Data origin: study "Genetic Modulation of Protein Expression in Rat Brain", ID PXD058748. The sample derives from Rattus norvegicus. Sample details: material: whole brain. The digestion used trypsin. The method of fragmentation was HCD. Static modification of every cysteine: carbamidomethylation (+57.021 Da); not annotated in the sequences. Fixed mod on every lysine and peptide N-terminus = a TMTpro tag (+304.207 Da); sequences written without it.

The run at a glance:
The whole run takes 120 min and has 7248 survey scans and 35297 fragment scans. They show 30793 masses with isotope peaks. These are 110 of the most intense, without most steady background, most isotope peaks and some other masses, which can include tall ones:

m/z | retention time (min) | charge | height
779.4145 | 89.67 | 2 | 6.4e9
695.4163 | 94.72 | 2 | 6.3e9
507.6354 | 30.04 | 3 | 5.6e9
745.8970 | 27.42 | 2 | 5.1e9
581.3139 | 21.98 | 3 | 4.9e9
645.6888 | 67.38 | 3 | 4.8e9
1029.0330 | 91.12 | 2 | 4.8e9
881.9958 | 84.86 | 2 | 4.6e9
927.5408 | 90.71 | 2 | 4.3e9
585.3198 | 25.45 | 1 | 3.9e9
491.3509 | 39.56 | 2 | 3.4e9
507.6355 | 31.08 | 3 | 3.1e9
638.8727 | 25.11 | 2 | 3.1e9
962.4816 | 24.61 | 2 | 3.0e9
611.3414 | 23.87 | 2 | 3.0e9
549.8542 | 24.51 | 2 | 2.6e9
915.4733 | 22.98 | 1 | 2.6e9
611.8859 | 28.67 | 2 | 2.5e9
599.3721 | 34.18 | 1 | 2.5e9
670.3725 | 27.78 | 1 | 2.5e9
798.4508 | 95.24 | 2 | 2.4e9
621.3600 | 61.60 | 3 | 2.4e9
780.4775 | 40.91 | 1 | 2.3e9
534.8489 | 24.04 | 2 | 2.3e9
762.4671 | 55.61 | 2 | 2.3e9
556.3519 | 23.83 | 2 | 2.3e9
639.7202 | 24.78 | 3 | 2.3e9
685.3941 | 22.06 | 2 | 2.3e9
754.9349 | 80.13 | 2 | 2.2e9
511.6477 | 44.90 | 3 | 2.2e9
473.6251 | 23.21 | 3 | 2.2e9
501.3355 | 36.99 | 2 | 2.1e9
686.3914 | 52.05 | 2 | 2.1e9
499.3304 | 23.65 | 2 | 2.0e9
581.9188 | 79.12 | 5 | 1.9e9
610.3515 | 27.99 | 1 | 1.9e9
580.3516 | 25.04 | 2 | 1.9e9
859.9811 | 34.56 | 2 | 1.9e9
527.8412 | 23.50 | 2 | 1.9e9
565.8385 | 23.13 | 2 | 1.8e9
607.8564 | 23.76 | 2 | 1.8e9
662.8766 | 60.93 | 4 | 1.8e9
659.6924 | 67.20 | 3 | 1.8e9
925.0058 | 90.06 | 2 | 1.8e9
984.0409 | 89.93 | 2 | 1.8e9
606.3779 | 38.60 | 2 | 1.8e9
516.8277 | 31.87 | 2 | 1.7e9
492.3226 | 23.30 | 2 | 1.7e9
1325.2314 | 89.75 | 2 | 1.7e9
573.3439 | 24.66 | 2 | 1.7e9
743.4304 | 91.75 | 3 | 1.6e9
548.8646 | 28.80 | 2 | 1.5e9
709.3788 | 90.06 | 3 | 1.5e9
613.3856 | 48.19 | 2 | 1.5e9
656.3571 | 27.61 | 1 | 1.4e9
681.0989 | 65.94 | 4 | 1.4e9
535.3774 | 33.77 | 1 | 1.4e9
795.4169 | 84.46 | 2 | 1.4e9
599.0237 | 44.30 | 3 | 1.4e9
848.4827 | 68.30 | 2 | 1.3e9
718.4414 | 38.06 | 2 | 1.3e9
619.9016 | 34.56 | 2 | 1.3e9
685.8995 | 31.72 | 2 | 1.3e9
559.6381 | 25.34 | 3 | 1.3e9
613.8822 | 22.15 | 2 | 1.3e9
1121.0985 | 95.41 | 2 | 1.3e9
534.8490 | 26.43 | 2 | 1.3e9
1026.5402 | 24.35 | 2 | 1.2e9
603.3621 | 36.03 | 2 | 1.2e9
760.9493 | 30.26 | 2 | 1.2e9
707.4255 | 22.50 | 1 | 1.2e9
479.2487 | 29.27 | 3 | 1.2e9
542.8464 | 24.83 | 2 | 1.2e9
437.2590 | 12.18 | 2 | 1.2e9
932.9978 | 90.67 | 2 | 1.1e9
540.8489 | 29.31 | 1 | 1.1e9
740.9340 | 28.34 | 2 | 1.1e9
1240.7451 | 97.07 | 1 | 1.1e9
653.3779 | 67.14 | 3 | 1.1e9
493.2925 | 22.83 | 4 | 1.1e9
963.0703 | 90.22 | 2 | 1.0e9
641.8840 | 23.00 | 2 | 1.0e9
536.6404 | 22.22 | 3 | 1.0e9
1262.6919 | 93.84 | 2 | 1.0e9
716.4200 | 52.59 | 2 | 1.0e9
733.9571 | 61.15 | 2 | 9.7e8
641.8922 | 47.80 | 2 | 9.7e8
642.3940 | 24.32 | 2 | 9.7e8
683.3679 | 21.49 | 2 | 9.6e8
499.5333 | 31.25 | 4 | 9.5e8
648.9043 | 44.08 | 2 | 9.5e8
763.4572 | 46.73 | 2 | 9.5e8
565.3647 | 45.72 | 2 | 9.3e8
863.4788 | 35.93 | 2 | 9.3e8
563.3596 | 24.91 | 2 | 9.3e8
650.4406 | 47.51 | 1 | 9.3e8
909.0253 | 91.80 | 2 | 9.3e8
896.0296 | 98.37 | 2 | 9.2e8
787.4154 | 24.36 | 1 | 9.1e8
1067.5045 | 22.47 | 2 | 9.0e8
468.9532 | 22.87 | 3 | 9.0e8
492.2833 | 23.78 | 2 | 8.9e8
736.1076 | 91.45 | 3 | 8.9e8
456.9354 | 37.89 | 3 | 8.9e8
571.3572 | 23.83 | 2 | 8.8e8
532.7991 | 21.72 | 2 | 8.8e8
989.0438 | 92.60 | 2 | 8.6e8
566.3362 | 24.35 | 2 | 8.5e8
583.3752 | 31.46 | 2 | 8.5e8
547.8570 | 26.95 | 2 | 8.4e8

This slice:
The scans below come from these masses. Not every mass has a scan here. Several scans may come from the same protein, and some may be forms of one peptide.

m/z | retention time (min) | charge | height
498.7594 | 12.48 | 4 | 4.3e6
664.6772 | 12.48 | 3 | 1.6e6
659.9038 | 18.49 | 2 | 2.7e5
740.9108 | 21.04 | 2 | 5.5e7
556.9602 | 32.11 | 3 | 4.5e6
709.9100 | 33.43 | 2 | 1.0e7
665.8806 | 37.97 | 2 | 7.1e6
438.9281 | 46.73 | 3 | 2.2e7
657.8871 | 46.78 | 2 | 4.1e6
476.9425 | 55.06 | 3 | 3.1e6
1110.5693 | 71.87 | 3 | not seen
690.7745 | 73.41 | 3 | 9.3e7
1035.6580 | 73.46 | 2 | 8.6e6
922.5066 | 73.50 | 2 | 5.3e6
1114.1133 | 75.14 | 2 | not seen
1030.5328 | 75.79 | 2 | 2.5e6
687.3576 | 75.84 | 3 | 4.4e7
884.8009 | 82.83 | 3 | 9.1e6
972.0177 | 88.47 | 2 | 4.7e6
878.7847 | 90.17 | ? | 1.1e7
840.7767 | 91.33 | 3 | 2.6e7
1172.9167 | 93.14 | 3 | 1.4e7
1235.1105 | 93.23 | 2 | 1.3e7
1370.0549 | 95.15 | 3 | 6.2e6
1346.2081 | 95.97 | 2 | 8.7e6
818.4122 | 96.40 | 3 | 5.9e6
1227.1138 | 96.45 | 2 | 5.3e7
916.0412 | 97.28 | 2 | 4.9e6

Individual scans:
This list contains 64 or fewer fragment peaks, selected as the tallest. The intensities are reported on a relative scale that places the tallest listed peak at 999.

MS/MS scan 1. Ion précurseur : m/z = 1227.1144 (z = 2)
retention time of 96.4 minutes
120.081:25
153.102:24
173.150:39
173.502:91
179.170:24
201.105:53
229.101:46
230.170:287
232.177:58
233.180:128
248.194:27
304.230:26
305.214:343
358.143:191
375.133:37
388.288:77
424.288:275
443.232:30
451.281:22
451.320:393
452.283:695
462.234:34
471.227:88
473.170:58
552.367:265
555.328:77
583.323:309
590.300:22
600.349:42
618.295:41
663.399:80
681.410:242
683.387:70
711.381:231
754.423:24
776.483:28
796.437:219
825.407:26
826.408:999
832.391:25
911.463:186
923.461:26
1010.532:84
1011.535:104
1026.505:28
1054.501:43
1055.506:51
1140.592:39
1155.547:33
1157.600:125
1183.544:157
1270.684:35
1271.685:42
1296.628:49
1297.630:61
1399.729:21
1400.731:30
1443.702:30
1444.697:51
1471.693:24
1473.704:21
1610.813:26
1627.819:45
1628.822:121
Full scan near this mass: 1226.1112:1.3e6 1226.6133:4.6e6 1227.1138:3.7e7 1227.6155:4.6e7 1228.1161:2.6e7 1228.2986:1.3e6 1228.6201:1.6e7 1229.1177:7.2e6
First choice: FMQDPMEIFVDDETK
Confidence: 99%
Annotated peaks: 451.32 (y1+ +K), 552.37 (y2+ +T), 681.41 (y3+ +E), 796.44 (y4+ +D), 911.46 (y5+ +D), 1010.53 (y6+ +V), 1157.60 (y7+ +F), 1270.68 (y8+ +I), 1399.73 (y9+ +E), 1627.82 (y11+ +PM), 452.28 (b1+ +F), 583.32 (b2+ +M), 711.38 (b3+ +Q), 826.41 (b4+ +D), 923.46 (b5+ +P), 1054.50 (b6+ +M), 1183.54 (b7+ +E), 1296.63 (b8+ +I), 1443.70 (b9+ +F), 663.40 (y3-H2O+), 424.29 (a1+), 555.33 (a2+), 683.39 (a3+), 1026.51 (a6+), 1155.55 (a7+), 201.11 (internal PM-CO), 229.10 (internal PM), 358.14 (internal PME), 375.13 (internal MQD), 471.23 (internal PMEI), 473.17 (internal DPME), 618.30 (internal PMEIF), 120.08 (imm F), 305.21 (cleaved tag), 1011.54 (y6+ iso1), 1055.51 (b6+ iso1), 1271.69 (y8+ iso1), 1297.63 (b8+ iso1), 1400.73 (y9+ iso1), 1444.70 (b9+ iso1)

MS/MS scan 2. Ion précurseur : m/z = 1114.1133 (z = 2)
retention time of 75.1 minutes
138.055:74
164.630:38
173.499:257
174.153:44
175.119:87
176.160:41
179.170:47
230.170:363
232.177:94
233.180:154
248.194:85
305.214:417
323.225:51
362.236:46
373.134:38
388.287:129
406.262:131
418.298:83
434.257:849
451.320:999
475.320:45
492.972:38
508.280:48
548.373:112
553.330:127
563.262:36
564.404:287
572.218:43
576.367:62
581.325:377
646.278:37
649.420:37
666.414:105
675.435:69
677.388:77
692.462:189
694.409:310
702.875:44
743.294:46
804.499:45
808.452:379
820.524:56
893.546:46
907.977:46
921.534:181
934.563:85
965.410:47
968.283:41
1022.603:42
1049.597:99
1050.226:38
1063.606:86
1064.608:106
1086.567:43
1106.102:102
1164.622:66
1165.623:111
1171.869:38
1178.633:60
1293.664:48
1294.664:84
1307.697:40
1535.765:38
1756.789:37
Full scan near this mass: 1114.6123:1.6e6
First choice: EFLNLQDENQQLK
Confidence: 99%
Annotated peaks: 451.32 (y1+ +K), 564.40 (y2+ +L), 692.46 (y3+ +Q), 820.52 (y4+ +Q), 934.56 (y5+ +N), 1063.61 (y6+ +E), 1178.63 (y7+ +D), 434.26 (b1+ +E), 581.33 (b2+ +F), 694.41 (b3+ +L), 808.45 (b4+ +N), 921.53 (b5+ +L), 1049.60 (b6+ +Q), 1164.62 (b7+ +D), 1293.66 (b8+ +E), 1535.77 (b10+ +NQ), 675.44 (y3-NH3+), 406.26 (a1+), 553.33 (a2+), 666.41 (a3+), 893.55 (a5+), 373.13 (internal QDE), 305.21 (cleaved tag), 1064.61 (y6+ iso1)

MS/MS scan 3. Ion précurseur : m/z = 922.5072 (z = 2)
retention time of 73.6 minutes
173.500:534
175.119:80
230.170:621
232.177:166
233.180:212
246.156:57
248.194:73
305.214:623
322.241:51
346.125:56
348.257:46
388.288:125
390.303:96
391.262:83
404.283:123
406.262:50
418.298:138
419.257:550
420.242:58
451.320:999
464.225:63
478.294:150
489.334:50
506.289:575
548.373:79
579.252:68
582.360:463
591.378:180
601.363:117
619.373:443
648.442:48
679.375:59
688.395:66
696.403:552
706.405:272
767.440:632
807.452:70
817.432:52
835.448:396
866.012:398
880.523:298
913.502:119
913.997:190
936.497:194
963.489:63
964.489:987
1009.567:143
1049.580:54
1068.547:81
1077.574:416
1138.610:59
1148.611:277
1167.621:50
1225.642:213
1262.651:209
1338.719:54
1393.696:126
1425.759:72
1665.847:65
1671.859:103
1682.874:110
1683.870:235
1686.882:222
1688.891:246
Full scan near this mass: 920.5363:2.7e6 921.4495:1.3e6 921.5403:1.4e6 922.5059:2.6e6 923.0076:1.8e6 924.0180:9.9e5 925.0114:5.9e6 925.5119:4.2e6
First choice: NSLSEEIANMK
Confidence: 99%
Annotated peaks: 451.32 (y1+ +K), 582.36 (y2+ +M), 696.40 (y3+ +N), 767.44 (y4+ +A), 880.52 (y5+ +I), 1009.57 (y6+ +E), 1138.61 (y7+ +E), 1225.64 (y8+ +S), 1338.72 (y9+ +L), 1425.76 (y10+ +S), 419.26 (b1+ +N), 506.29 (b2+ +S), 619.37 (b3+ +L), 706.41 (b4+ +S), 835.45 (b5+ +E), 964.49 (b6+ +E), 1077.57 (b7+ +I), 1148.61 (b8+ +A), 1262.65 (b9+ +N), 1393.70 (b10+ +M), 679.38 (y3-NH3+), 601.36 (b3-H2O+), 688.40 (b4-H2O+), 817.43 (b5-H2O+), 391.26 (a1+), 478.29 (a2+), 591.38 (a3+), 807.45 (a5+), 936.50 (a6+), 1049.58 (a7+), 913.50 (prec-H2O++), 914.00 (prec-NH3++), 346.13 (internal SEE), 305.21 (cleaved tag)

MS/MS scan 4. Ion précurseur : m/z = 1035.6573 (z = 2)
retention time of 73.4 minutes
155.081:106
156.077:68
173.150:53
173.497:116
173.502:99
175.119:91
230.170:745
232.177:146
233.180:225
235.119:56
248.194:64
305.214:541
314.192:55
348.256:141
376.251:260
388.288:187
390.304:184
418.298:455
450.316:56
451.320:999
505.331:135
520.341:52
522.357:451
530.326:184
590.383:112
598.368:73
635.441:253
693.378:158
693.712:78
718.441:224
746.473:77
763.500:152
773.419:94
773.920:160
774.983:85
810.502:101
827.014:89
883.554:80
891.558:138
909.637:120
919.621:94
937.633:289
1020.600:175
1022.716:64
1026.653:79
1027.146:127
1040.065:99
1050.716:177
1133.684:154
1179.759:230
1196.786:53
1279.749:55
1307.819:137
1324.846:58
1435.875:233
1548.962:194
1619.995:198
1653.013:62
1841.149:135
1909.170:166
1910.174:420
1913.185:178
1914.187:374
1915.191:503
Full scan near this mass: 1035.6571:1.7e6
First choice: ISKLEQQLAK
Confidence: 99%
Annotated peaks: 451.32 (y1+ +K), 522.36 (y2+ +A), 635.44 (y3+ +L), 763.50 (y4+ +Q), 891.56 (y5+ +Q), 1020.60 (y6+ +E), 1133.68 (y7+ +L), 1653.01 (y9+ +SK), 827.01 (y9++), 418.30 (b1+ +I), 505.33 (b2+ +S), 937.63 (b3+ +K), 1050.72 (b4+ +L), 1179.76 (b5+ +E), 590.38 (b5++), 1307.82 (b6+ +Q), 1435.88 (b7+ +Q), 718.44 (b7++), 1548.96 (b8+ +L), 774.98 (b8++), 1620.00 (b9+ +A), 810.50 (b9++), 746.47 (y4-NH3+), 919.62 (b3-H2O+), 390.30 (a1+), 909.64 (a3+), 1022.72 (a4+), 1026.65 (prec-H2O++), 1027.15 (prec-NH3++), 520.34 (internal SK), 305.21 (cleaved tag)

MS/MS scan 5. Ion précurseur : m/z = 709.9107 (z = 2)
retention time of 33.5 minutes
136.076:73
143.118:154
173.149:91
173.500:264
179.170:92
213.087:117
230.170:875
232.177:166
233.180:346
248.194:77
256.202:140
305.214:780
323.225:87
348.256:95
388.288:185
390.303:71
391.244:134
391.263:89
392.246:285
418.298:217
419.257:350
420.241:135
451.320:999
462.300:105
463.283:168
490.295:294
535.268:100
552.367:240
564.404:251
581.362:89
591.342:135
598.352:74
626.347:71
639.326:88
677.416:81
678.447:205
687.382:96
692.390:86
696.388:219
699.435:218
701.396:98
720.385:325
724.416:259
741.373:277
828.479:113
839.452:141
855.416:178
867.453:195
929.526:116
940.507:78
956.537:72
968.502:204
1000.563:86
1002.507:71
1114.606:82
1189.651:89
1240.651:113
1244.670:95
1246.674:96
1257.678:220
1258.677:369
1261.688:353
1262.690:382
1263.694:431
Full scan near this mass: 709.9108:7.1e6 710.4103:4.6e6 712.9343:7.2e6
First choice: NATEFTK
Confidence: 99%
Annotated peaks: 451.32 (y1+ +K), 552.37 (y2+ +T), 699.44 (y3+ +F), 828.48 (y4+ +E), 929.53 (y5+ +T), 1000.56 (y6+ +A), 419.26 (b1+ +N), 490.30 (b2+ +A), 591.34 (b3+ +T), 720.39 (b4+ +E), 867.45 (b5+ +F), 968.50 (b6+ +T), 391.26 (a1+), 462.30 (a2+), 692.39 (a4+), 940.51 (a6+), 701.40 (prec-NH3++), 305.21 (cleaved tag)

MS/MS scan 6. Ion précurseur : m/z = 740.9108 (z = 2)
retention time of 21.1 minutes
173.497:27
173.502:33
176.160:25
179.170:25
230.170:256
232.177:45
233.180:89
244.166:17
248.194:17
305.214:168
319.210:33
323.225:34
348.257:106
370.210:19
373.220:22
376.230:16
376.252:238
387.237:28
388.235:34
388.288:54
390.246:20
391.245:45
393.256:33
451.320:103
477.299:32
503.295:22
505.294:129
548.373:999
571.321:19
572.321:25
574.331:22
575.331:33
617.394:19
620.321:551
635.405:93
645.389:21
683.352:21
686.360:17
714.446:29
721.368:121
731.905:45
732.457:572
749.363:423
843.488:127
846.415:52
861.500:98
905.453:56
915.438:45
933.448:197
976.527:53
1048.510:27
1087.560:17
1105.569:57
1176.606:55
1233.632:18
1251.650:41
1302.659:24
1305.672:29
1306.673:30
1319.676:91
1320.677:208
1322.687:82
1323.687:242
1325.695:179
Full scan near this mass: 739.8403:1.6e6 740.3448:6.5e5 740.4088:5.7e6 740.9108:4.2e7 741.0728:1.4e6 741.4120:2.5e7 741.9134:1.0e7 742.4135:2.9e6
First choice: AEDEPSPK
Confidence: 99%
Annotated peaks: 451.32 (y1+ +K), 548.37 (y2+ +P), 635.41 (y3+ +S), 732.46 (y4+ +P), 861.50 (y5+ +E), 976.53 (y6+ +D), 1105.57 (y7+ +E), 376.25 (b1+ +A), 505.29 (b2+ +E), 620.32 (b3+ +D), 749.36 (b4+ +E), 846.42 (b5+ +P), 933.45 (b6+ +S), 617.39 (y3-H2O+), 714.45 (y4-H2O+), 843.49 (y5-H2O+), 1087.56 (y7-H2O+), 915.44 (b6-H2O+), 348.26 (a1+), 477.30 (a2+), 721.37 (a4+), 905.45 (a6+), 731.91 (prec-H2O++), 305.21 (cleaved tag)

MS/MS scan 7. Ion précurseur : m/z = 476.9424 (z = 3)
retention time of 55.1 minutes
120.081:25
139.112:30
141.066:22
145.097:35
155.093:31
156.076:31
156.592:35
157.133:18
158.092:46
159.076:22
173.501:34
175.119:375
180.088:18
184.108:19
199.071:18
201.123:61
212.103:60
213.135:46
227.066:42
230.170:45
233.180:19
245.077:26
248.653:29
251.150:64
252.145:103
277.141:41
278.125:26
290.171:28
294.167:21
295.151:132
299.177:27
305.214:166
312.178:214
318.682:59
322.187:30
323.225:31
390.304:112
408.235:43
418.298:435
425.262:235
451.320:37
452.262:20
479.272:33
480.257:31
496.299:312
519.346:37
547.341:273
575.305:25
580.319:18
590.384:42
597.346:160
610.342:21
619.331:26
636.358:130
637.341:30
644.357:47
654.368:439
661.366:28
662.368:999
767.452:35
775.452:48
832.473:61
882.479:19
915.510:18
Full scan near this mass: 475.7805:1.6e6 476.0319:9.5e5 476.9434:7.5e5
First choice: LEDLGTALHR
Confidence: 99%
Annotated peaks: 175.12 (y1+ +R), 312.18 (y2+ +H), 156.59 (y2++), 425.26 (y3+ +L), 213.14 (y3++), 496.30 (y4+ +A), 248.65 (y4++), 597.35 (y5+ +T), 299.18 (y5++), 654.37 (y6+ +G), 767.45 (y7+ +L), 882.48 (y8+ +D), 418.30 (b1+ +L), 547.34 (b2+ +E), 662.37 (b3+ +D), 775.45 (b4+ +L), 832.47 (b5+ +G), 158.09 (y1-NH3+), 294.17 (y2-H2O+), 295.15 (y2-NH3+), 408.24 (y3-NH3+), 479.27 (y4-NH3+), 580.32 (y5-NH3+), 290.17 (y5-H2O++), 636.36 (y6-H2O+), 637.34 (y6-NH3+), 318.68 (y6-H2O++), 644.36 (b3-H2O+), 915.51 (b6-H2O+), 390.30 (a1+), 519.35 (a2+), 141.07 (internal GT-H2O), 159.08 (internal GT), 227.07 (internal ED-H2O), 245.08 (internal ED), 251.15 (internal LH), 322.19 (internal ALH), 305.21 (cleaved tag)

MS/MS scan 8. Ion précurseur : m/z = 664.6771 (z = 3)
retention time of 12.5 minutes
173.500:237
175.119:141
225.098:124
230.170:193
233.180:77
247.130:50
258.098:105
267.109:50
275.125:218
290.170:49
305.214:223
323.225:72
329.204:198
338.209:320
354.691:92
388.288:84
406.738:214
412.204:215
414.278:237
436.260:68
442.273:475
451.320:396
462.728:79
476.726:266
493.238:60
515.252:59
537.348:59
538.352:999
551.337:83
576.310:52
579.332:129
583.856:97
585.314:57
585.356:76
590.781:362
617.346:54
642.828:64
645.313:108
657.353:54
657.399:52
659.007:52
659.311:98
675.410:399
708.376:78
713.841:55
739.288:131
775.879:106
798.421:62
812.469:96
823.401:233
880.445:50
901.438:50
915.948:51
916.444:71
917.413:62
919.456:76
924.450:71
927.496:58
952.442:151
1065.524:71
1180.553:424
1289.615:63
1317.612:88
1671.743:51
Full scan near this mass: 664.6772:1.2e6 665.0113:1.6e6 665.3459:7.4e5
First choice: HHEDEIDHHSK
Confidence: 99%
Annotated peaks: 451.32 (y1+ +K), 538.35 (y2+ +S), 675.41 (y3+ +H), 338.21 (y3++), 812.47 (y4+ +H), 406.74 (y4++), 927.50 (y5+ +D), 585.31 (y7++ +EI), 642.83 (y8++ +D), 775.88 (y10++ +HE), 442.27 (b1+ +H), 579.33 (b2+ +H), 290.17 (b2++), 708.38 (b3+ +E), 354.69 (b3++), 823.40 (b4+ +D), 412.20 (b4++), 952.44 (b5+ +E), 476.73 (b5++), 1065.52 (b6+ +I), 1180.55 (b7+ +D), 590.78 (b7++), 1317.61 (b8+ +H), 659.31 (b8++), 657.40 (y3-H2O+), 329.20 (y3-H2O++), 576.31 (y7-H2O++), 414.28 (a1+), 551.34 (a2+), 924.45 (a5+), 1289.62 (a8+), 659.01 (prec-NH3+++), 225.10 (internal HS), 247.13 (internal HH-CO), 267.11 (internal HE), 275.13 (internal HH), 305.21 (cleaved tag)

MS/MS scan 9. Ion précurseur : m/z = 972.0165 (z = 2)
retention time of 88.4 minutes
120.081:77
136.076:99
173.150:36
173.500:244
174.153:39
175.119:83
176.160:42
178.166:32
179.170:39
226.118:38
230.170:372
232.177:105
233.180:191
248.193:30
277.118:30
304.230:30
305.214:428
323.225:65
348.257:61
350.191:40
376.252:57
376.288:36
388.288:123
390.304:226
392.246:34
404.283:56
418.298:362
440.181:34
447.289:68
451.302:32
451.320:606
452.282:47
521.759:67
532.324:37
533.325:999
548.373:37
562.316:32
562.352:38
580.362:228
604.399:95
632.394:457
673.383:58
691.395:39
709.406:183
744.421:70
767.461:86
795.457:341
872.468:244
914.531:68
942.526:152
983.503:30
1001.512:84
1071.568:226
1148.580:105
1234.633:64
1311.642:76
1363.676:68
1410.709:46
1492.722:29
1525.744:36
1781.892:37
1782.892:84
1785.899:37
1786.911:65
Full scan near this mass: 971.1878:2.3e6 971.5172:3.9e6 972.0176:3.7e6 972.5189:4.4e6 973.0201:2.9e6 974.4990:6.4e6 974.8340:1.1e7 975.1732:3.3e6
First choice: LDVYFEYEEK
Confidence: 99%
Annotated peaks: 451.32 (y1+ +K), 580.36 (y2+ +E), 709.41 (y3+ +E), 872.47 (y4+ +Y), 1001.51 (y5+ +E), 1148.58 (y6+ +F), 1311.64 (y7+ +Y), 1410.71 (y8+ +V), 1525.74 (y9+ +D), 418.30 (b1+ +L), 533.33 (b2+ +D), 632.39 (b3+ +V), 795.46 (b4+ +Y), 942.53 (b5+ +F), 1071.57 (b6+ +E), 1234.63 (b7+ +Y), 1363.68 (b8+ +E), 1492.72 (b9+ +E), 562.35 (y2-H2O+), 691.40 (y3-H2O+), 983.50 (y5-H2O+), 390.30 (a1+), 604.40 (a3+), 767.46 (a4+), 914.53 (a5+), 277.12 (internal FE), 440.18 (internal YFE), 120.08 (imm F), 136.08 (imm Y), 305.21 (cleaved tag)

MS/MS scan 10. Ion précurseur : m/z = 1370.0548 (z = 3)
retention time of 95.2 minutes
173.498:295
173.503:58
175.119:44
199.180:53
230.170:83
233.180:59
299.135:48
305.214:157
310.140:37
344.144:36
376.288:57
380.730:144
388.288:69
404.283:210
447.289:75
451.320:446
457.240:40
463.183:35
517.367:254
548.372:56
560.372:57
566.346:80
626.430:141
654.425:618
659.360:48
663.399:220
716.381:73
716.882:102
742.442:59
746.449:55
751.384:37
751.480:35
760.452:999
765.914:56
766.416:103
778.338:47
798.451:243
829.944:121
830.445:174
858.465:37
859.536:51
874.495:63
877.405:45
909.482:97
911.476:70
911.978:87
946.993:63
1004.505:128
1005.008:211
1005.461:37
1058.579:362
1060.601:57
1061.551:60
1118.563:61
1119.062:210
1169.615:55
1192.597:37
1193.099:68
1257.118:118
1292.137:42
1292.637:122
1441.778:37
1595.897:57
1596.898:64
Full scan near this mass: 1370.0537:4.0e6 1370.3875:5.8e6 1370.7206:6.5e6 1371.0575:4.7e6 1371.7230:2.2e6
First choice: VLHPPPDQENVQYADLDFEAILLQPSNPPDK
Confidence: 99%
Annotated peaks: 451.32 (y1+ +K), 566.35 (y2+ +D), 663.40 (y3+ +P), 760.45 (y4+ +P), 380.73 (y4++), 874.50 (y5+ +N), 1058.58 (y7+ +PS), 404.28 (b1+ +V), 517.37 (b2+ +L), 654.43 (b3+ +H), 751.48 (b4+ +P), 1060.60 (b7+ +PPD), 659.36 (b9++ +QE), 716.38 (b10++ +N), 765.91 (b11++ +V), 829.94 (b12++ +Q), 911.48 (b13++ +Y), 946.99 (b14++ +A), 1004.51 (b15++ +D), 1118.56 (b17++ +LD), 1292.14 (b20++ +FEA), 742.44 (y4-H2O+), 1169.62 (y8-NH3+), 376.29 (a1+), 626.43 (a3+), 299.14 (internal PSN), 310.14 (internal PPD), 344.14 (internal DLD), 463.18 (internal DFEA), 305.21 (cleaved tag), 716.88 (b10++ iso1), 766.42 (b11++ iso1), 830.45 (b12++ iso1), 911.98 (b13++ iso1), 1005.01 (b15++ iso1), 1292.64 (b20++ iso1)

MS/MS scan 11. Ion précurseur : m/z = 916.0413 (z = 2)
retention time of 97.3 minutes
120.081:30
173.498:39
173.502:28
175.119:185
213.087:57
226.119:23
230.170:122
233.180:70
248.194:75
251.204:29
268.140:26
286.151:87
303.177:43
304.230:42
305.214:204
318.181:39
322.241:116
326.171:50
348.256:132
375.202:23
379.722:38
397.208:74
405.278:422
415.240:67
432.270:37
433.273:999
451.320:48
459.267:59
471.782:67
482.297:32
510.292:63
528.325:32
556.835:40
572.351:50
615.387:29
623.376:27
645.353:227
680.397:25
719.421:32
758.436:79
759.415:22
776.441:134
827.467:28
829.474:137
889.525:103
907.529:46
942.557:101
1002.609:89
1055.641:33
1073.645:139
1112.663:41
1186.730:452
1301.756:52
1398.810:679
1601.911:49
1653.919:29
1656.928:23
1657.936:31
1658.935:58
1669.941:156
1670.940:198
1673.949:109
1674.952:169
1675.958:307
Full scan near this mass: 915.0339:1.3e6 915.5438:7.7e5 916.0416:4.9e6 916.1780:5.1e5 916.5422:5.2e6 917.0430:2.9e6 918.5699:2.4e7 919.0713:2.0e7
First choice: QPDIALLGFLGVQR
Confidence: 99%
Annotated peaks: 175.12 (y1+ +R), 303.18 (y2+ +Q), 459.27 (y4+ +GV), 572.35 (y5+ +L), 719.42 (y6+ +F), 776.44 (y7+ +G), 889.53 (y8+ +L), 1002.61 (y9+ +L), 1073.65 (y10+ +A), 1186.73 (y11+ +I), 1301.76 (y12+ +D), 1398.81 (y13+ +P), 433.27 (b1+ +Q), 645.35 (b3+ +PD), 758.44 (b4+ +I), 829.47 (b5+ +A), 942.56 (b6+ +L), 1055.64 (b7+ +L), 1112.66 (b8+ +G), 286.15 (y2-NH3+), 759.42 (y7-NH3+), 405.28 (a1+), 907.53 (prec-NH3++), 213.09 (internal PD), 318.18 (internal LGF), 326.17 (internal PDI), 375.20 (internal GFLG), 397.21 (internal PDIA), 510.29 (internal PDIAL), 623.38 (internal PDIALL), 120.08 (imm F), 305.21 (cleaved tag)

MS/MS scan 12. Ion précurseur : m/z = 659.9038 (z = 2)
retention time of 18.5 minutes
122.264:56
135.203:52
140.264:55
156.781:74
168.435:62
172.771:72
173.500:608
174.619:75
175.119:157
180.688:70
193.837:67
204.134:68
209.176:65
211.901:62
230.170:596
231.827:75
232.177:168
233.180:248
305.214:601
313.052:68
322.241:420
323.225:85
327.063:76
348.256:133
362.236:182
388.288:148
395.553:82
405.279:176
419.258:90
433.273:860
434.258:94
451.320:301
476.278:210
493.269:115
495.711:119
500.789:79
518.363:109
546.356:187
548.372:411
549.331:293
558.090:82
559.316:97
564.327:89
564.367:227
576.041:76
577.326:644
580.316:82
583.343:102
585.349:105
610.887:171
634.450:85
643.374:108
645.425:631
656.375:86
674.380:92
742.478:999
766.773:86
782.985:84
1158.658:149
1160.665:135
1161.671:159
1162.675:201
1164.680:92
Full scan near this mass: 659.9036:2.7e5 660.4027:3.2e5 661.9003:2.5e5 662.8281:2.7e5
First choice: GGGTPPPK
Confidence: 99%
Annotated peaks: 451.32 (y1+ +K), 548.37 (y2+ +P), 645.43 (y3+ +P), 742.48 (y4+ +P), 362.24 (b1+ +G), 419.26 (b2+ +G), 476.28 (b3+ +G), 577.33 (b4+ +T), 674.38 (b5+ +P), 559.32 (b4-H2O+), 656.38 (b5-H2O+), 549.33 (a4+), 305.21 (cleaved tag)

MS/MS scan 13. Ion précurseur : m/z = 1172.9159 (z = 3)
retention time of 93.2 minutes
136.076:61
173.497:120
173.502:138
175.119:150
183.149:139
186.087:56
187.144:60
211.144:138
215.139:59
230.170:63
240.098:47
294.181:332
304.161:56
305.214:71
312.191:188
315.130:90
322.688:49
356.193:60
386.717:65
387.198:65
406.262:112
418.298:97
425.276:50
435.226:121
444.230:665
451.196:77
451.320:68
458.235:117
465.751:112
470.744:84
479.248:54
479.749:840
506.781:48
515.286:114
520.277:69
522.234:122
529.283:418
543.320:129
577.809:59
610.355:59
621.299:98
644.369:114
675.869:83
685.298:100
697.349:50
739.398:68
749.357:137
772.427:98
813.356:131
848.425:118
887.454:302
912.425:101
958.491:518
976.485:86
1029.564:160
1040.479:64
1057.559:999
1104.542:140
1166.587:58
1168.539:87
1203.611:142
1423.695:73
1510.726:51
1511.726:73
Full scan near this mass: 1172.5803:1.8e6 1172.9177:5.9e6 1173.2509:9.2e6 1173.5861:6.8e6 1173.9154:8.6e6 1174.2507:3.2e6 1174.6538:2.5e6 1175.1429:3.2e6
First choice: THTQDAVPLTLGQEFSGYVQQVQYAM[Oxidation]ER
Confidence: 99%
Annotated peaks: 175.12 (y1+ +R), 304.16 (y2+ +E), 451.20 (y3+ +M[Oxidation]), 522.23 (y4+ +A), 685.30 (y5+ +Y), 813.36 (y6+ +Q), 912.43 (y7+ +V), 1040.48 (y8+ +Q), 1168.54 (y9+ +Q), 406.26 (b1+ +T), 543.32 (b2+ +H), 644.37 (b3+ +T), 322.69 (b3++), 772.43 (b4+ +Q), 386.72 (b4++), 887.45 (b5+ +D), 444.23 (b5++), 958.49 (b6+ +A), 479.75 (b6++), 1057.56 (b7+ +V), 529.28 (b7++), 577.81 (b8++ +P), 387.20 (y3-CH4SO+), 458.24 (y4-CH4SO+), 621.30 (y5-CH4SO+), 749.36 (y6-CH4SO+), 848.43 (y7-CH4SO+), 976.49 (y8-CH4SO+), 1104.54 (y9-CH4SO+), 1203.61 (y10-CH4SO+), 1423.70 (y12-CH4SO+), 1510.73 (y13-CH4SO+), 435.23 (b5-H2O++), 470.74 (b6-H2O++), 520.28 (b7-H2O++), 675.87 (b10-H2O++), 1166.59 (b19-NH3++), 1029.56 (a7+), 183.15 (internal PL-CO), 186.09 (internal GQ), 187.14 (internal LT-CO), 211.14 (internal PL), 215.14 (internal LT), 294.18 (internal PLT-H2O), 312.19 (internal PLT), 315.13 (internal QDA), 356.19 (internal VQQ), 425.28 (internal PLTL), 610.36 (internal PLTLGQ), 136.08 (imm Y), 305.21 (cleaved tag), 1511.73 (y13-CH4SO+ iso1)

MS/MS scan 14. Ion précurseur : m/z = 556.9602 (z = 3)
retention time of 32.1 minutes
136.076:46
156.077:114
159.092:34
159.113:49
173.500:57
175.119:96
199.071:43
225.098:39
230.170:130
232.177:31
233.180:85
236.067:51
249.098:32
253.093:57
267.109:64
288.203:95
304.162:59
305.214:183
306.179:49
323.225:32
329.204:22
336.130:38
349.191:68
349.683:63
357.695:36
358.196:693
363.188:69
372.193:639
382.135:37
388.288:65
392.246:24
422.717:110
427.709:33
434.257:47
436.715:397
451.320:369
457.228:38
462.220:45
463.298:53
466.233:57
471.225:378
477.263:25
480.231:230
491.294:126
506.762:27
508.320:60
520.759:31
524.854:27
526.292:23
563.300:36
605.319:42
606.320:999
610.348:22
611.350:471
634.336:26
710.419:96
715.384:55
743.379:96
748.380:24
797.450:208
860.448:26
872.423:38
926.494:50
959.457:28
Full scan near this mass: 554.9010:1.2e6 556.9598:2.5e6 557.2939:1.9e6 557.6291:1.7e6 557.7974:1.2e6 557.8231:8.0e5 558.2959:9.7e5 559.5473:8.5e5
First choice: WDHESVCK
Confidence: 99%
Annotated peaks: 451.32 (y1+ +K), 611.35 (y2+ +C), 306.18 (y2++), 710.42 (y3+ +V), 797.45 (y4+ +S), 926.49 (y5+ +E), 491.29 (b1+ +W), 606.32 (b2+ +D), 743.38 (b3+ +H), 372.19 (b3++), 872.42 (b4+ +E), 436.72 (b4++), 959.46 (b5+ +S), 480.23 (b5++), 363.19 (b3-H2O++), 427.71 (b4-H2O++), 471.23 (b5-H2O++), 520.76 (b6-H2O++), 463.30 (a1+), 715.38 (a3+), 225.10 (internal DH-CO), 249.10 (internal HE-H2O), 253.09 (internal DH), 267.11 (internal HE), 382.14 (internal DHE), 159.09 (imm W), 305.21 (cleaved tag)

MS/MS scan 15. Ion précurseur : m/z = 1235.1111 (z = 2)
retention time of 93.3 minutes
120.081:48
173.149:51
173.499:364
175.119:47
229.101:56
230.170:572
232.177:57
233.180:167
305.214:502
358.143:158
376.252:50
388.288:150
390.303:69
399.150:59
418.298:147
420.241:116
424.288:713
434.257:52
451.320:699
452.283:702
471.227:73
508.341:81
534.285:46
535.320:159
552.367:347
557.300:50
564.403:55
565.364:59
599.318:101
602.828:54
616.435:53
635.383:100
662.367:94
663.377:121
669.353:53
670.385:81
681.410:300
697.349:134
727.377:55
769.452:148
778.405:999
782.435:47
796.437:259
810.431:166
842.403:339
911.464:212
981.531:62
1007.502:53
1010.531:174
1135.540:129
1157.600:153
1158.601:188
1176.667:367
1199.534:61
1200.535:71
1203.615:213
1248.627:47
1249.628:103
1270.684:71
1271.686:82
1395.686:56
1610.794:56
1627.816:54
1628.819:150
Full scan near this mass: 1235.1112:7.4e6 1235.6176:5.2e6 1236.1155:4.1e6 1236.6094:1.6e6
Relative to scan 1, the neutral mass is about 15.99 Da heavier. Shared peaks include that scan's y2+, y3+, y4+, y5+, y6+, y7+, y8+ and y11+. Shifted by that mass: scan 1's b2+ to 599.32, b3+ to 727.38, b4+ to 842.40, b7+ to 1199.53.
First choice: FM[Oxidation]QDPMEIFVDDETK
Confidence: 99%
Annotated peaks: 451.32 (y1+ +K), 552.37 (y2+ +T), 681.41 (y3+ +E), 796.44 (y4+ +D), 911.46 (y5+ +D), 1010.53 (y6+ +V), 1157.60 (y7+ +F), 1270.68 (y8+ +I), 1627.82 (y11+ +PME), 452.28 (b1+ +F), 599.32 (b2+ +M[Oxidation]), 727.38 (b3+ +Q), 842.40 (b4+ +D), 1199.53 (b7+ +PME), 1610.79 (y11-NH3+), 535.32 (b2-CH4SO+), 663.38 (b3-CH4SO+), 778.41 (b4-CH4SO+), 1135.54 (b7-CH4SO+), 1248.63 (b8-CH4SO+), 1395.69 (b9-CH4SO+), 424.29 (a1+), 358.14 (internal PME), 471.23 (internal PMEI), 120.08 (imm F), 305.21 (cleaved tag), 1158.60 (y7+ iso1), 1200.54 (b7+ iso1), 1271.69 (y8+ iso1)

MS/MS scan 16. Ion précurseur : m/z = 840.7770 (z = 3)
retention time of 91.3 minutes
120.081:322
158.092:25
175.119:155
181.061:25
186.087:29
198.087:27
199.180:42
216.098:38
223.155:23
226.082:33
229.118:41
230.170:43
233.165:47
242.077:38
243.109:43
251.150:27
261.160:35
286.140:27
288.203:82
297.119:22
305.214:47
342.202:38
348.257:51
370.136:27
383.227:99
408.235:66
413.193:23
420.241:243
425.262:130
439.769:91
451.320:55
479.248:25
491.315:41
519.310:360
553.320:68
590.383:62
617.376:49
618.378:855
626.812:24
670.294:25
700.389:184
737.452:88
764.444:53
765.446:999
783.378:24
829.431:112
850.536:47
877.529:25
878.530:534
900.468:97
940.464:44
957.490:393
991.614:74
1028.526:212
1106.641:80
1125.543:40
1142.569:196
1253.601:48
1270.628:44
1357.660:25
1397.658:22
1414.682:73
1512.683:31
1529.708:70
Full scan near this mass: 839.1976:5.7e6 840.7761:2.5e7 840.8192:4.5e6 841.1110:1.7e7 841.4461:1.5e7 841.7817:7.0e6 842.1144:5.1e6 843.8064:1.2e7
First choice: DVVFLIDGSQNAGAEFQHIR
Confidence: 99%
Annotated peaks: 175.12 (y1+ +R), 288.20 (y2+ +I), 425.26 (y3+ +H), 553.32 (y4+ +Q), 700.39 (y5+ +F), 829.43 (y6+ +E), 900.47 (y7+ +A), 957.49 (y8+ +G), 479.25 (y8++), 1028.53 (y9+ +A), 1142.57 (y10+ +N), 1270.63 (y11+ +Q), 1357.66 (y12+ +S), 1414.68 (y13+ +G), 1529.71 (y14+ +D), 420.24 (b1+ +D), 519.31 (b2+ +V), 618.38 (b3+ +V), 765.45 (b4+ +F), 878.53 (b5+ +L), 991.61 (b6+ +I), 1106.64 (b7+ +D), 158.09 (y1-NH3+), 408.24 (y3-NH3+), 940.46 (y8-NH3+), 1125.54 (y10-NH3+), 1253.60 (y11-NH3+), 626.81 (y11-H2O++), 1397.66 (y13-NH3+), 1512.68 (y14-NH3+), 491.32 (a2+), 590.38 (a3+), 737.45 (a4+), 850.54 (a5+), 186.09 (internal NA), 198.09 (internal SQ-H2O), 216.10 (internal SQ), 223.16 (internal HI-CO), 229.12 (internal ID), 233.17 (internal FL-CO), 243.11 (internal QN), 251.15 (internal HI), 261.16 (internal FL), 286.14 (internal IDG), 342.20 (internal LID), 413.19 (internal FQH), 120.08 (imm F), 305.21 (cleaved tag)

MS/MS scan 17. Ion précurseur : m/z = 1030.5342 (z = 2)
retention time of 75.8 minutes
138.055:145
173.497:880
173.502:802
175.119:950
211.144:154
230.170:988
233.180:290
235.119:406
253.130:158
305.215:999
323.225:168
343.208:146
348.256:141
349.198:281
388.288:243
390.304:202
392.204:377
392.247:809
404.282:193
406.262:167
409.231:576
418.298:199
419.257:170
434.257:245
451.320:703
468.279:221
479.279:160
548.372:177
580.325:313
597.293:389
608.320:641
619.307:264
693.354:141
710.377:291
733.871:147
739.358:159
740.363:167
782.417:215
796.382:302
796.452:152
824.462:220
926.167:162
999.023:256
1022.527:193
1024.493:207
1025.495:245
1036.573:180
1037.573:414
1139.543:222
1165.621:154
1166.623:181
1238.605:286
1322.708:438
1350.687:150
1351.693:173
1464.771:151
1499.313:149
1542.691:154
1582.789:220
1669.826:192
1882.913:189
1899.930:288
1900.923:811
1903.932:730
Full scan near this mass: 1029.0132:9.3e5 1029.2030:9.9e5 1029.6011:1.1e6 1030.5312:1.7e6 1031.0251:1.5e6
First choice: SSEMGVENVILGMPHR
Confidence: 99%
Annotated peaks: 175.12 (y1+ +R), 409.23 (y3+ +PH), 597.29 (y5+ +GM), 710.38 (y6+ +L), 1036.57 (y9+ +NVI), 1165.62 (y10+ +E), 392.25 (b1+ +S), 479.28 (b2+ +S), 608.32 (b3+ +E), 739.36 (b4+ +M), 796.38 (b5+ +G), 1024.49 (b7+ +VE), 1350.69 (b10+ +NVI), 392.20 (y3-NH3+), 693.35 (y6-NH3+), 580.33 (a3+), 305.22 (cleaved tag), 1025.50 (b7+ iso1), 1166.62 (y10+ iso1), 1351.69 (b10+ iso1)

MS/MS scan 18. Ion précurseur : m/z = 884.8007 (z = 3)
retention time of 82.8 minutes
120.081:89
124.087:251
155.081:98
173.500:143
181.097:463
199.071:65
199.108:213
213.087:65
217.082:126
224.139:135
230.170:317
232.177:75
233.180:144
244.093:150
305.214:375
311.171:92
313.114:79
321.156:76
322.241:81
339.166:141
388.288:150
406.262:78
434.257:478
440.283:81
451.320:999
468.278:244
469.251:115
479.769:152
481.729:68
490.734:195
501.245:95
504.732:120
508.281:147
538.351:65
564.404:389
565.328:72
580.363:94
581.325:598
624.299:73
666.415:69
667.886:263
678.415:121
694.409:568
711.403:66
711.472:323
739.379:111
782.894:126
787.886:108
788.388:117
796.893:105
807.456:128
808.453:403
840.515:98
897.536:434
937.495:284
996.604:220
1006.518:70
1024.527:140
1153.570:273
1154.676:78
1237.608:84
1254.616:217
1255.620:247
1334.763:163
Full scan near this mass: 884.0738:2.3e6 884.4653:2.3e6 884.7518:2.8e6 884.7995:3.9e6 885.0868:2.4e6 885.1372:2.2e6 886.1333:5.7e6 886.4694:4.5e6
First choice: EFLNESETPM[Oxidation]ASVGEFLK
Confidence: 90%
Annotated peaks: 451.32 (y1+ +K), 564.40 (y2+ +L), 711.47 (y3+ +F), 840.52 (y4+ +E), 897.54 (y5+ +G), 996.60 (y6+ +V), 1154.68 (y8+ +AS), 434.26 (b1+ +E), 581.33 (b2+ +F), 694.41 (b3+ +L), 808.45 (b4+ +N), 937.50 (b5+ +E), 1024.53 (b6+ +S), 1153.57 (b7+ +E), 1254.62 (b8+ +T), 1334.76 (y10-CH4SO+), 1006.52 (b6-H2O+), 406.26 (a1+), 666.42 (a3+), 181.10 (internal TP-H2O), 199.07 (internal ES-H2O), 199.11 (internal TP), 217.08 (internal ES), 244.09 (internal NE), 120.08 (imm F), 305.21 (cleaved tag), 1255.62 (b8+ iso1)

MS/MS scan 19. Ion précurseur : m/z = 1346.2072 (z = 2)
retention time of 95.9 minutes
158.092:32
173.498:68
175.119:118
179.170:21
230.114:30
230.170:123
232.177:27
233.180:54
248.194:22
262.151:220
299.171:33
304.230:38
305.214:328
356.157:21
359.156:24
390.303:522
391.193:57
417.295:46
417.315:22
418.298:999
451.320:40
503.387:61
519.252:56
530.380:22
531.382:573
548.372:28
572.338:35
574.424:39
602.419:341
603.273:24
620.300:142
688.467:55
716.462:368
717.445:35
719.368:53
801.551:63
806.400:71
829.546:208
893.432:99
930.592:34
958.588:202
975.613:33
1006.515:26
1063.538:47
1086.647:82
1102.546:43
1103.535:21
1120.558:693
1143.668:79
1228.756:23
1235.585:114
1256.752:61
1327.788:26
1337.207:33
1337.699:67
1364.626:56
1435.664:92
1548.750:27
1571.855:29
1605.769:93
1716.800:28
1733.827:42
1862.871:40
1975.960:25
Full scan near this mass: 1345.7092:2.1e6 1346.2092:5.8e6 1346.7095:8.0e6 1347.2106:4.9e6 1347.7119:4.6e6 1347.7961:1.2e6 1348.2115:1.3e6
First choice: ILANLEQGLAEDGGLSSVTQESR
Confidence: 99%
Annotated peaks: 175.12 (y1+ +R), 262.15 (y2+ +S), 391.19 (y3+ +E), 519.25 (y4+ +Q), 620.30 (y5+ +T), 719.37 (y6+ +V), 806.40 (y7+ +S), 893.43 (y8+ +S), 1006.52 (y9+ +L), 1063.54 (y10+ +G), 1120.56 (y11+ +G), 1235.59 (y12+ +D), 1364.63 (y13+ +E), 1435.66 (y14+ +A), 1548.75 (y15+ +L), 1605.77 (y16+ +G), 1733.83 (y17+ +Q), 1862.87 (y18+ +E), 1975.96 (y19+ +L), 418.30 (b1+ +I), 531.38 (b2+ +L), 602.42 (b3+ +A), 716.46 (b4+ +N), 829.55 (b5+ +L), 958.59 (b6+ +E), 1086.65 (b7+ +Q), 1143.67 (b8+ +G), 1256.75 (b9+ +L), 1327.79 (b10+ +A), 1571.86 (b12+ +ED), 158.09 (y1-NH3+), 603.27 (y5-NH3+), 1102.55 (y11-H2O+), 1103.54 (y11-NH3+), 1716.80 (y17-NH3+), 390.30 (a1+), 503.39 (a2+), 574.42 (a3+), 688.47 (a4+), 801.55 (a5+), 930.59 (a6+), 1228.76 (a9+), 1337.21 (prec-H2O++), 1337.70 (prec-NH3++), 230.11 (internal TQ), 299.17 (internal LAN), 359.16 (internal TQE), 305.21 (cleaved tag)

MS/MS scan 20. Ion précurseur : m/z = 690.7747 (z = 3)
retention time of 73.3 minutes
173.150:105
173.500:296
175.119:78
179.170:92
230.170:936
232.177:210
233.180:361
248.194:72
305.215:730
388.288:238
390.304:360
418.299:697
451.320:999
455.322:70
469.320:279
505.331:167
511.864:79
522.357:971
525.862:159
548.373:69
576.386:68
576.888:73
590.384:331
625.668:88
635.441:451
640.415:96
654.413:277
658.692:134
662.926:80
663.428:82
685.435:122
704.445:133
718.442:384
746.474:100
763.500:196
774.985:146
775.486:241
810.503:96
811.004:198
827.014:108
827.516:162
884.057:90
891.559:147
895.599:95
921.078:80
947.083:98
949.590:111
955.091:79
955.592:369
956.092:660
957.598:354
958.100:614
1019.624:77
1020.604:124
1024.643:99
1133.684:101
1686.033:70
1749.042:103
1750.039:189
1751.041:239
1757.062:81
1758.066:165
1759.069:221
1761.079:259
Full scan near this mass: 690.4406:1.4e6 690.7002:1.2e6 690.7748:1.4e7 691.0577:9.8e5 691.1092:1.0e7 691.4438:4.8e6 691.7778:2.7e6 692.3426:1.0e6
The same neutral mass as scan 4, at another charge and at about the same time. Recurring here: scan 4's y1+, y2+, y3+, y4+, y5+, y6+, y7+ and y9++.
First choice: ISKLEQQLAK
Confidence: 99%
Annotated peaks: 451.32 (y1+ +K), 522.36 (y2+ +A), 635.44 (y3+ +L), 763.50 (y4+ +Q), 891.56 (y5+ +Q), 1020.60 (y6+ +E), 1133.68 (y7+ +L), 827.01 (y9++ +SK), 418.30 (b1+ +I), 505.33 (b2+ +S), 469.32 (b3++ +K), 525.86 (b4++ +L), 590.38 (b5++ +E), 654.41 (b6++ +Q), 718.44 (b7++ +Q), 774.99 (b8++ +L), 810.50 (b9++ +A), 746.47 (y4-NH3+), 390.30 (a1+), 305.22 (cleaved tag), 775.49 (b8++ iso1), 827.52 (y9++ iso1)

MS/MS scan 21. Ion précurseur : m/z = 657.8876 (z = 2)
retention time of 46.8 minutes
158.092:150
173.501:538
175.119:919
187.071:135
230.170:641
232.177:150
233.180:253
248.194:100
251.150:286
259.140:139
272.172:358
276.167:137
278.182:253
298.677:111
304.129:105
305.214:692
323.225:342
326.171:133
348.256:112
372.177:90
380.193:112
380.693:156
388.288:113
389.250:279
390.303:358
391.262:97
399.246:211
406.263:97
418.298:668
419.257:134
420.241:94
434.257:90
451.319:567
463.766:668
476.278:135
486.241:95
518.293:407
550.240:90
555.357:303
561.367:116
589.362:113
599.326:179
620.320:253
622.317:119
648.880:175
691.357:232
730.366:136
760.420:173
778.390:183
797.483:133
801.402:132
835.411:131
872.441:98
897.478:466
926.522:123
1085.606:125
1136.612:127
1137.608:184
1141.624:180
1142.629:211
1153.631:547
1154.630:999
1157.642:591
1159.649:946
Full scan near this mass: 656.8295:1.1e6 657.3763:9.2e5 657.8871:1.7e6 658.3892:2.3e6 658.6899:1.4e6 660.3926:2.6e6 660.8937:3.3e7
First choice: IHLEELTR
Confidence: 99%
Annotated peaks: 175.12 (y1+ +R), 276.17 (y2+ +T), 389.25 (y3+ +L), 518.29 (y4+ +E), 760.42 (y6+ +LE), 897.48 (y7+ +H), 418.30 (b1+ +I), 555.36 (b2+ +H), 797.48 (b4+ +LE), 399.25 (b4++), 926.52 (b5+ +E), 463.77 (b5++), 158.09 (y1-NH3+), 259.14 (y2-NH3+), 390.30 (a1+), 648.88 (prec-H2O++), 372.18 (internal LEE), 380.19 (internal HLE), 305.21 (cleaved tag)

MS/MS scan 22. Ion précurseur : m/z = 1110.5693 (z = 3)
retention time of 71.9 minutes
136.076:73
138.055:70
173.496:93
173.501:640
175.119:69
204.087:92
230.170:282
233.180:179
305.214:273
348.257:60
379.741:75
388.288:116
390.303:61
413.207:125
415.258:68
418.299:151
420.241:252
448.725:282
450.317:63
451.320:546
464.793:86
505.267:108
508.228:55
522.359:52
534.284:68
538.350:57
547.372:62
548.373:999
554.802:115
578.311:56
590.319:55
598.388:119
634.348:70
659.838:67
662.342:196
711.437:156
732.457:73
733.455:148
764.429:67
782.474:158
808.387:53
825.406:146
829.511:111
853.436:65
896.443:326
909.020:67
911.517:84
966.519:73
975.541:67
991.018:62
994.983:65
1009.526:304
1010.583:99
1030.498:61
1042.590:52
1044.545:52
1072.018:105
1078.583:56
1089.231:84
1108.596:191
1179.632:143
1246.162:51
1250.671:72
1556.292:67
First choice: DGGQYALVAACAAGGQGHAM[Oxidation]IVEAYPK
Confidence: 99%
Annotated peaks: 451.32 (y1+ +K), 548.37 (y2+ +P), 711.44 (y3+ +Y), 782.47 (y4+ +A), 911.52 (y5+ +E), 1010.58 (y6+ +V), 420.24 (b1+ +D), 534.28 (b3+ +GG), 662.34 (b4+ +Q), 825.41 (b5+ +Y), 896.44 (b6+ +A), 1009.53 (b7+ +L), 1108.60 (b8+ +V), 1179.63 (b9+ +A), 1250.67 (b10+ +A), 994.98 (b18++), 1030.50 (b19++ +A), 808.39 (b5-NH3+), 634.35 (a4+), 1089.23 (prec-CH4SO+++), 136.08 (imm Y), 305.21 (cleaved tag)

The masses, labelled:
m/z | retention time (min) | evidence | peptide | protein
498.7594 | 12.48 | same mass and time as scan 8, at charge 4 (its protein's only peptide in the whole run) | HHEDEIDHHSK | Atp5if1 (rests on one peptide)
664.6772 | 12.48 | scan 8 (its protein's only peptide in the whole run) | HHEDEIDHHSK | Atp5if1 (rests on one peptide)
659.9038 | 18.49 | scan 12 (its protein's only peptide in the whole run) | GGGTPPPK | Ncoa7 (rests on one peptide)
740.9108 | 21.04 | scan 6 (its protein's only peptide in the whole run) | AEDEPSPK | Pde10a (rests on one peptide)
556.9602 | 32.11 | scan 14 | WDHESVCK | Luc7l3
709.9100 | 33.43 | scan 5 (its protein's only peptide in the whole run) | NATEFTK | Pex1 (rests on one peptide)
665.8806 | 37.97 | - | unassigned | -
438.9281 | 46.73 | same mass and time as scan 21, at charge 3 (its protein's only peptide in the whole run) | IHLEELTR | Pepd (rests on one peptide)
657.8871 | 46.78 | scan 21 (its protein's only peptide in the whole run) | IHLEELTR | Pepd (rests on one peptide)
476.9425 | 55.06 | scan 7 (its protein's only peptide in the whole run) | LEDLGTALHR | Adprhl1 (rests on one peptide)
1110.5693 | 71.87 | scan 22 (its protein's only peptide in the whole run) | DGGQYALVAACAAGGQGHAM[Oxidation]IVEAYPK | Hadhb (rests on one peptide)
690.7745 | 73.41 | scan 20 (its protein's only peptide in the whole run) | ISKLEQQLAK | Coro1c (rests on one peptide)
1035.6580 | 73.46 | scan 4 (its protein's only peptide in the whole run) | ISKLEQQLAK | Coro1c (rests on one peptide)
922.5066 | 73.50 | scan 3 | NSLSEEIANMK | Ppfia3
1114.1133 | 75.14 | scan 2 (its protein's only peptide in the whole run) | EFLNLQDENQQLK | Rufy2 (rests on one peptide)
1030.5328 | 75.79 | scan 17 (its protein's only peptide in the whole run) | SSEMGVENVILGMPHR | Ogdhl (rests on one peptide)
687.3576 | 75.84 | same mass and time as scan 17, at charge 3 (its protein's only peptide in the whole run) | SSEMGVENVILGMPHR | Ogdhl (rests on one peptide)
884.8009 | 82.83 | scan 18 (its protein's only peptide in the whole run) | EFLNESETPM[Oxidation]ASVGEFLK | Paox (rests on one peptide)
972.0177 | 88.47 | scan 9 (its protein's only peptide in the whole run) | LDVYFEYEEK | Scfd1 (rests on one peptide)
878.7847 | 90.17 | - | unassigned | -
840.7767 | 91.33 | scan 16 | DVVFLIDGSQNAGAEFQHIR | Col6a3
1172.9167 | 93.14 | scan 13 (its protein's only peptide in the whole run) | THTQDAVPLTLGQEFSGYVQQVQYAM[Oxidation]ER | Fh (rests on one peptide)
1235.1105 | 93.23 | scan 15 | FM[Oxidation]QDPMEIFVDDETK | Ddx39b
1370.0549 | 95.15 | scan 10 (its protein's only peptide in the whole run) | VLHPPPDQENVQYADLDFEAILLQPSNPPDK | Apeh (rests on one peptide)
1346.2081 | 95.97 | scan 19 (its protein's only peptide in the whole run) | ILANLEQGLAEDGGLSSVTQESR | Trappc12 (rests on one peptide)
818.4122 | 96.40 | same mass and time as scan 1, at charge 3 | FMQDPMEIFVDDETK | Ddx39b
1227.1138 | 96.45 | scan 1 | FMQDPMEIFVDDETK | Ddx39b
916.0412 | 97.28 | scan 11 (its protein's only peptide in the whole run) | QPDIALLGFLGVQR | Als2 (rests on one peptide)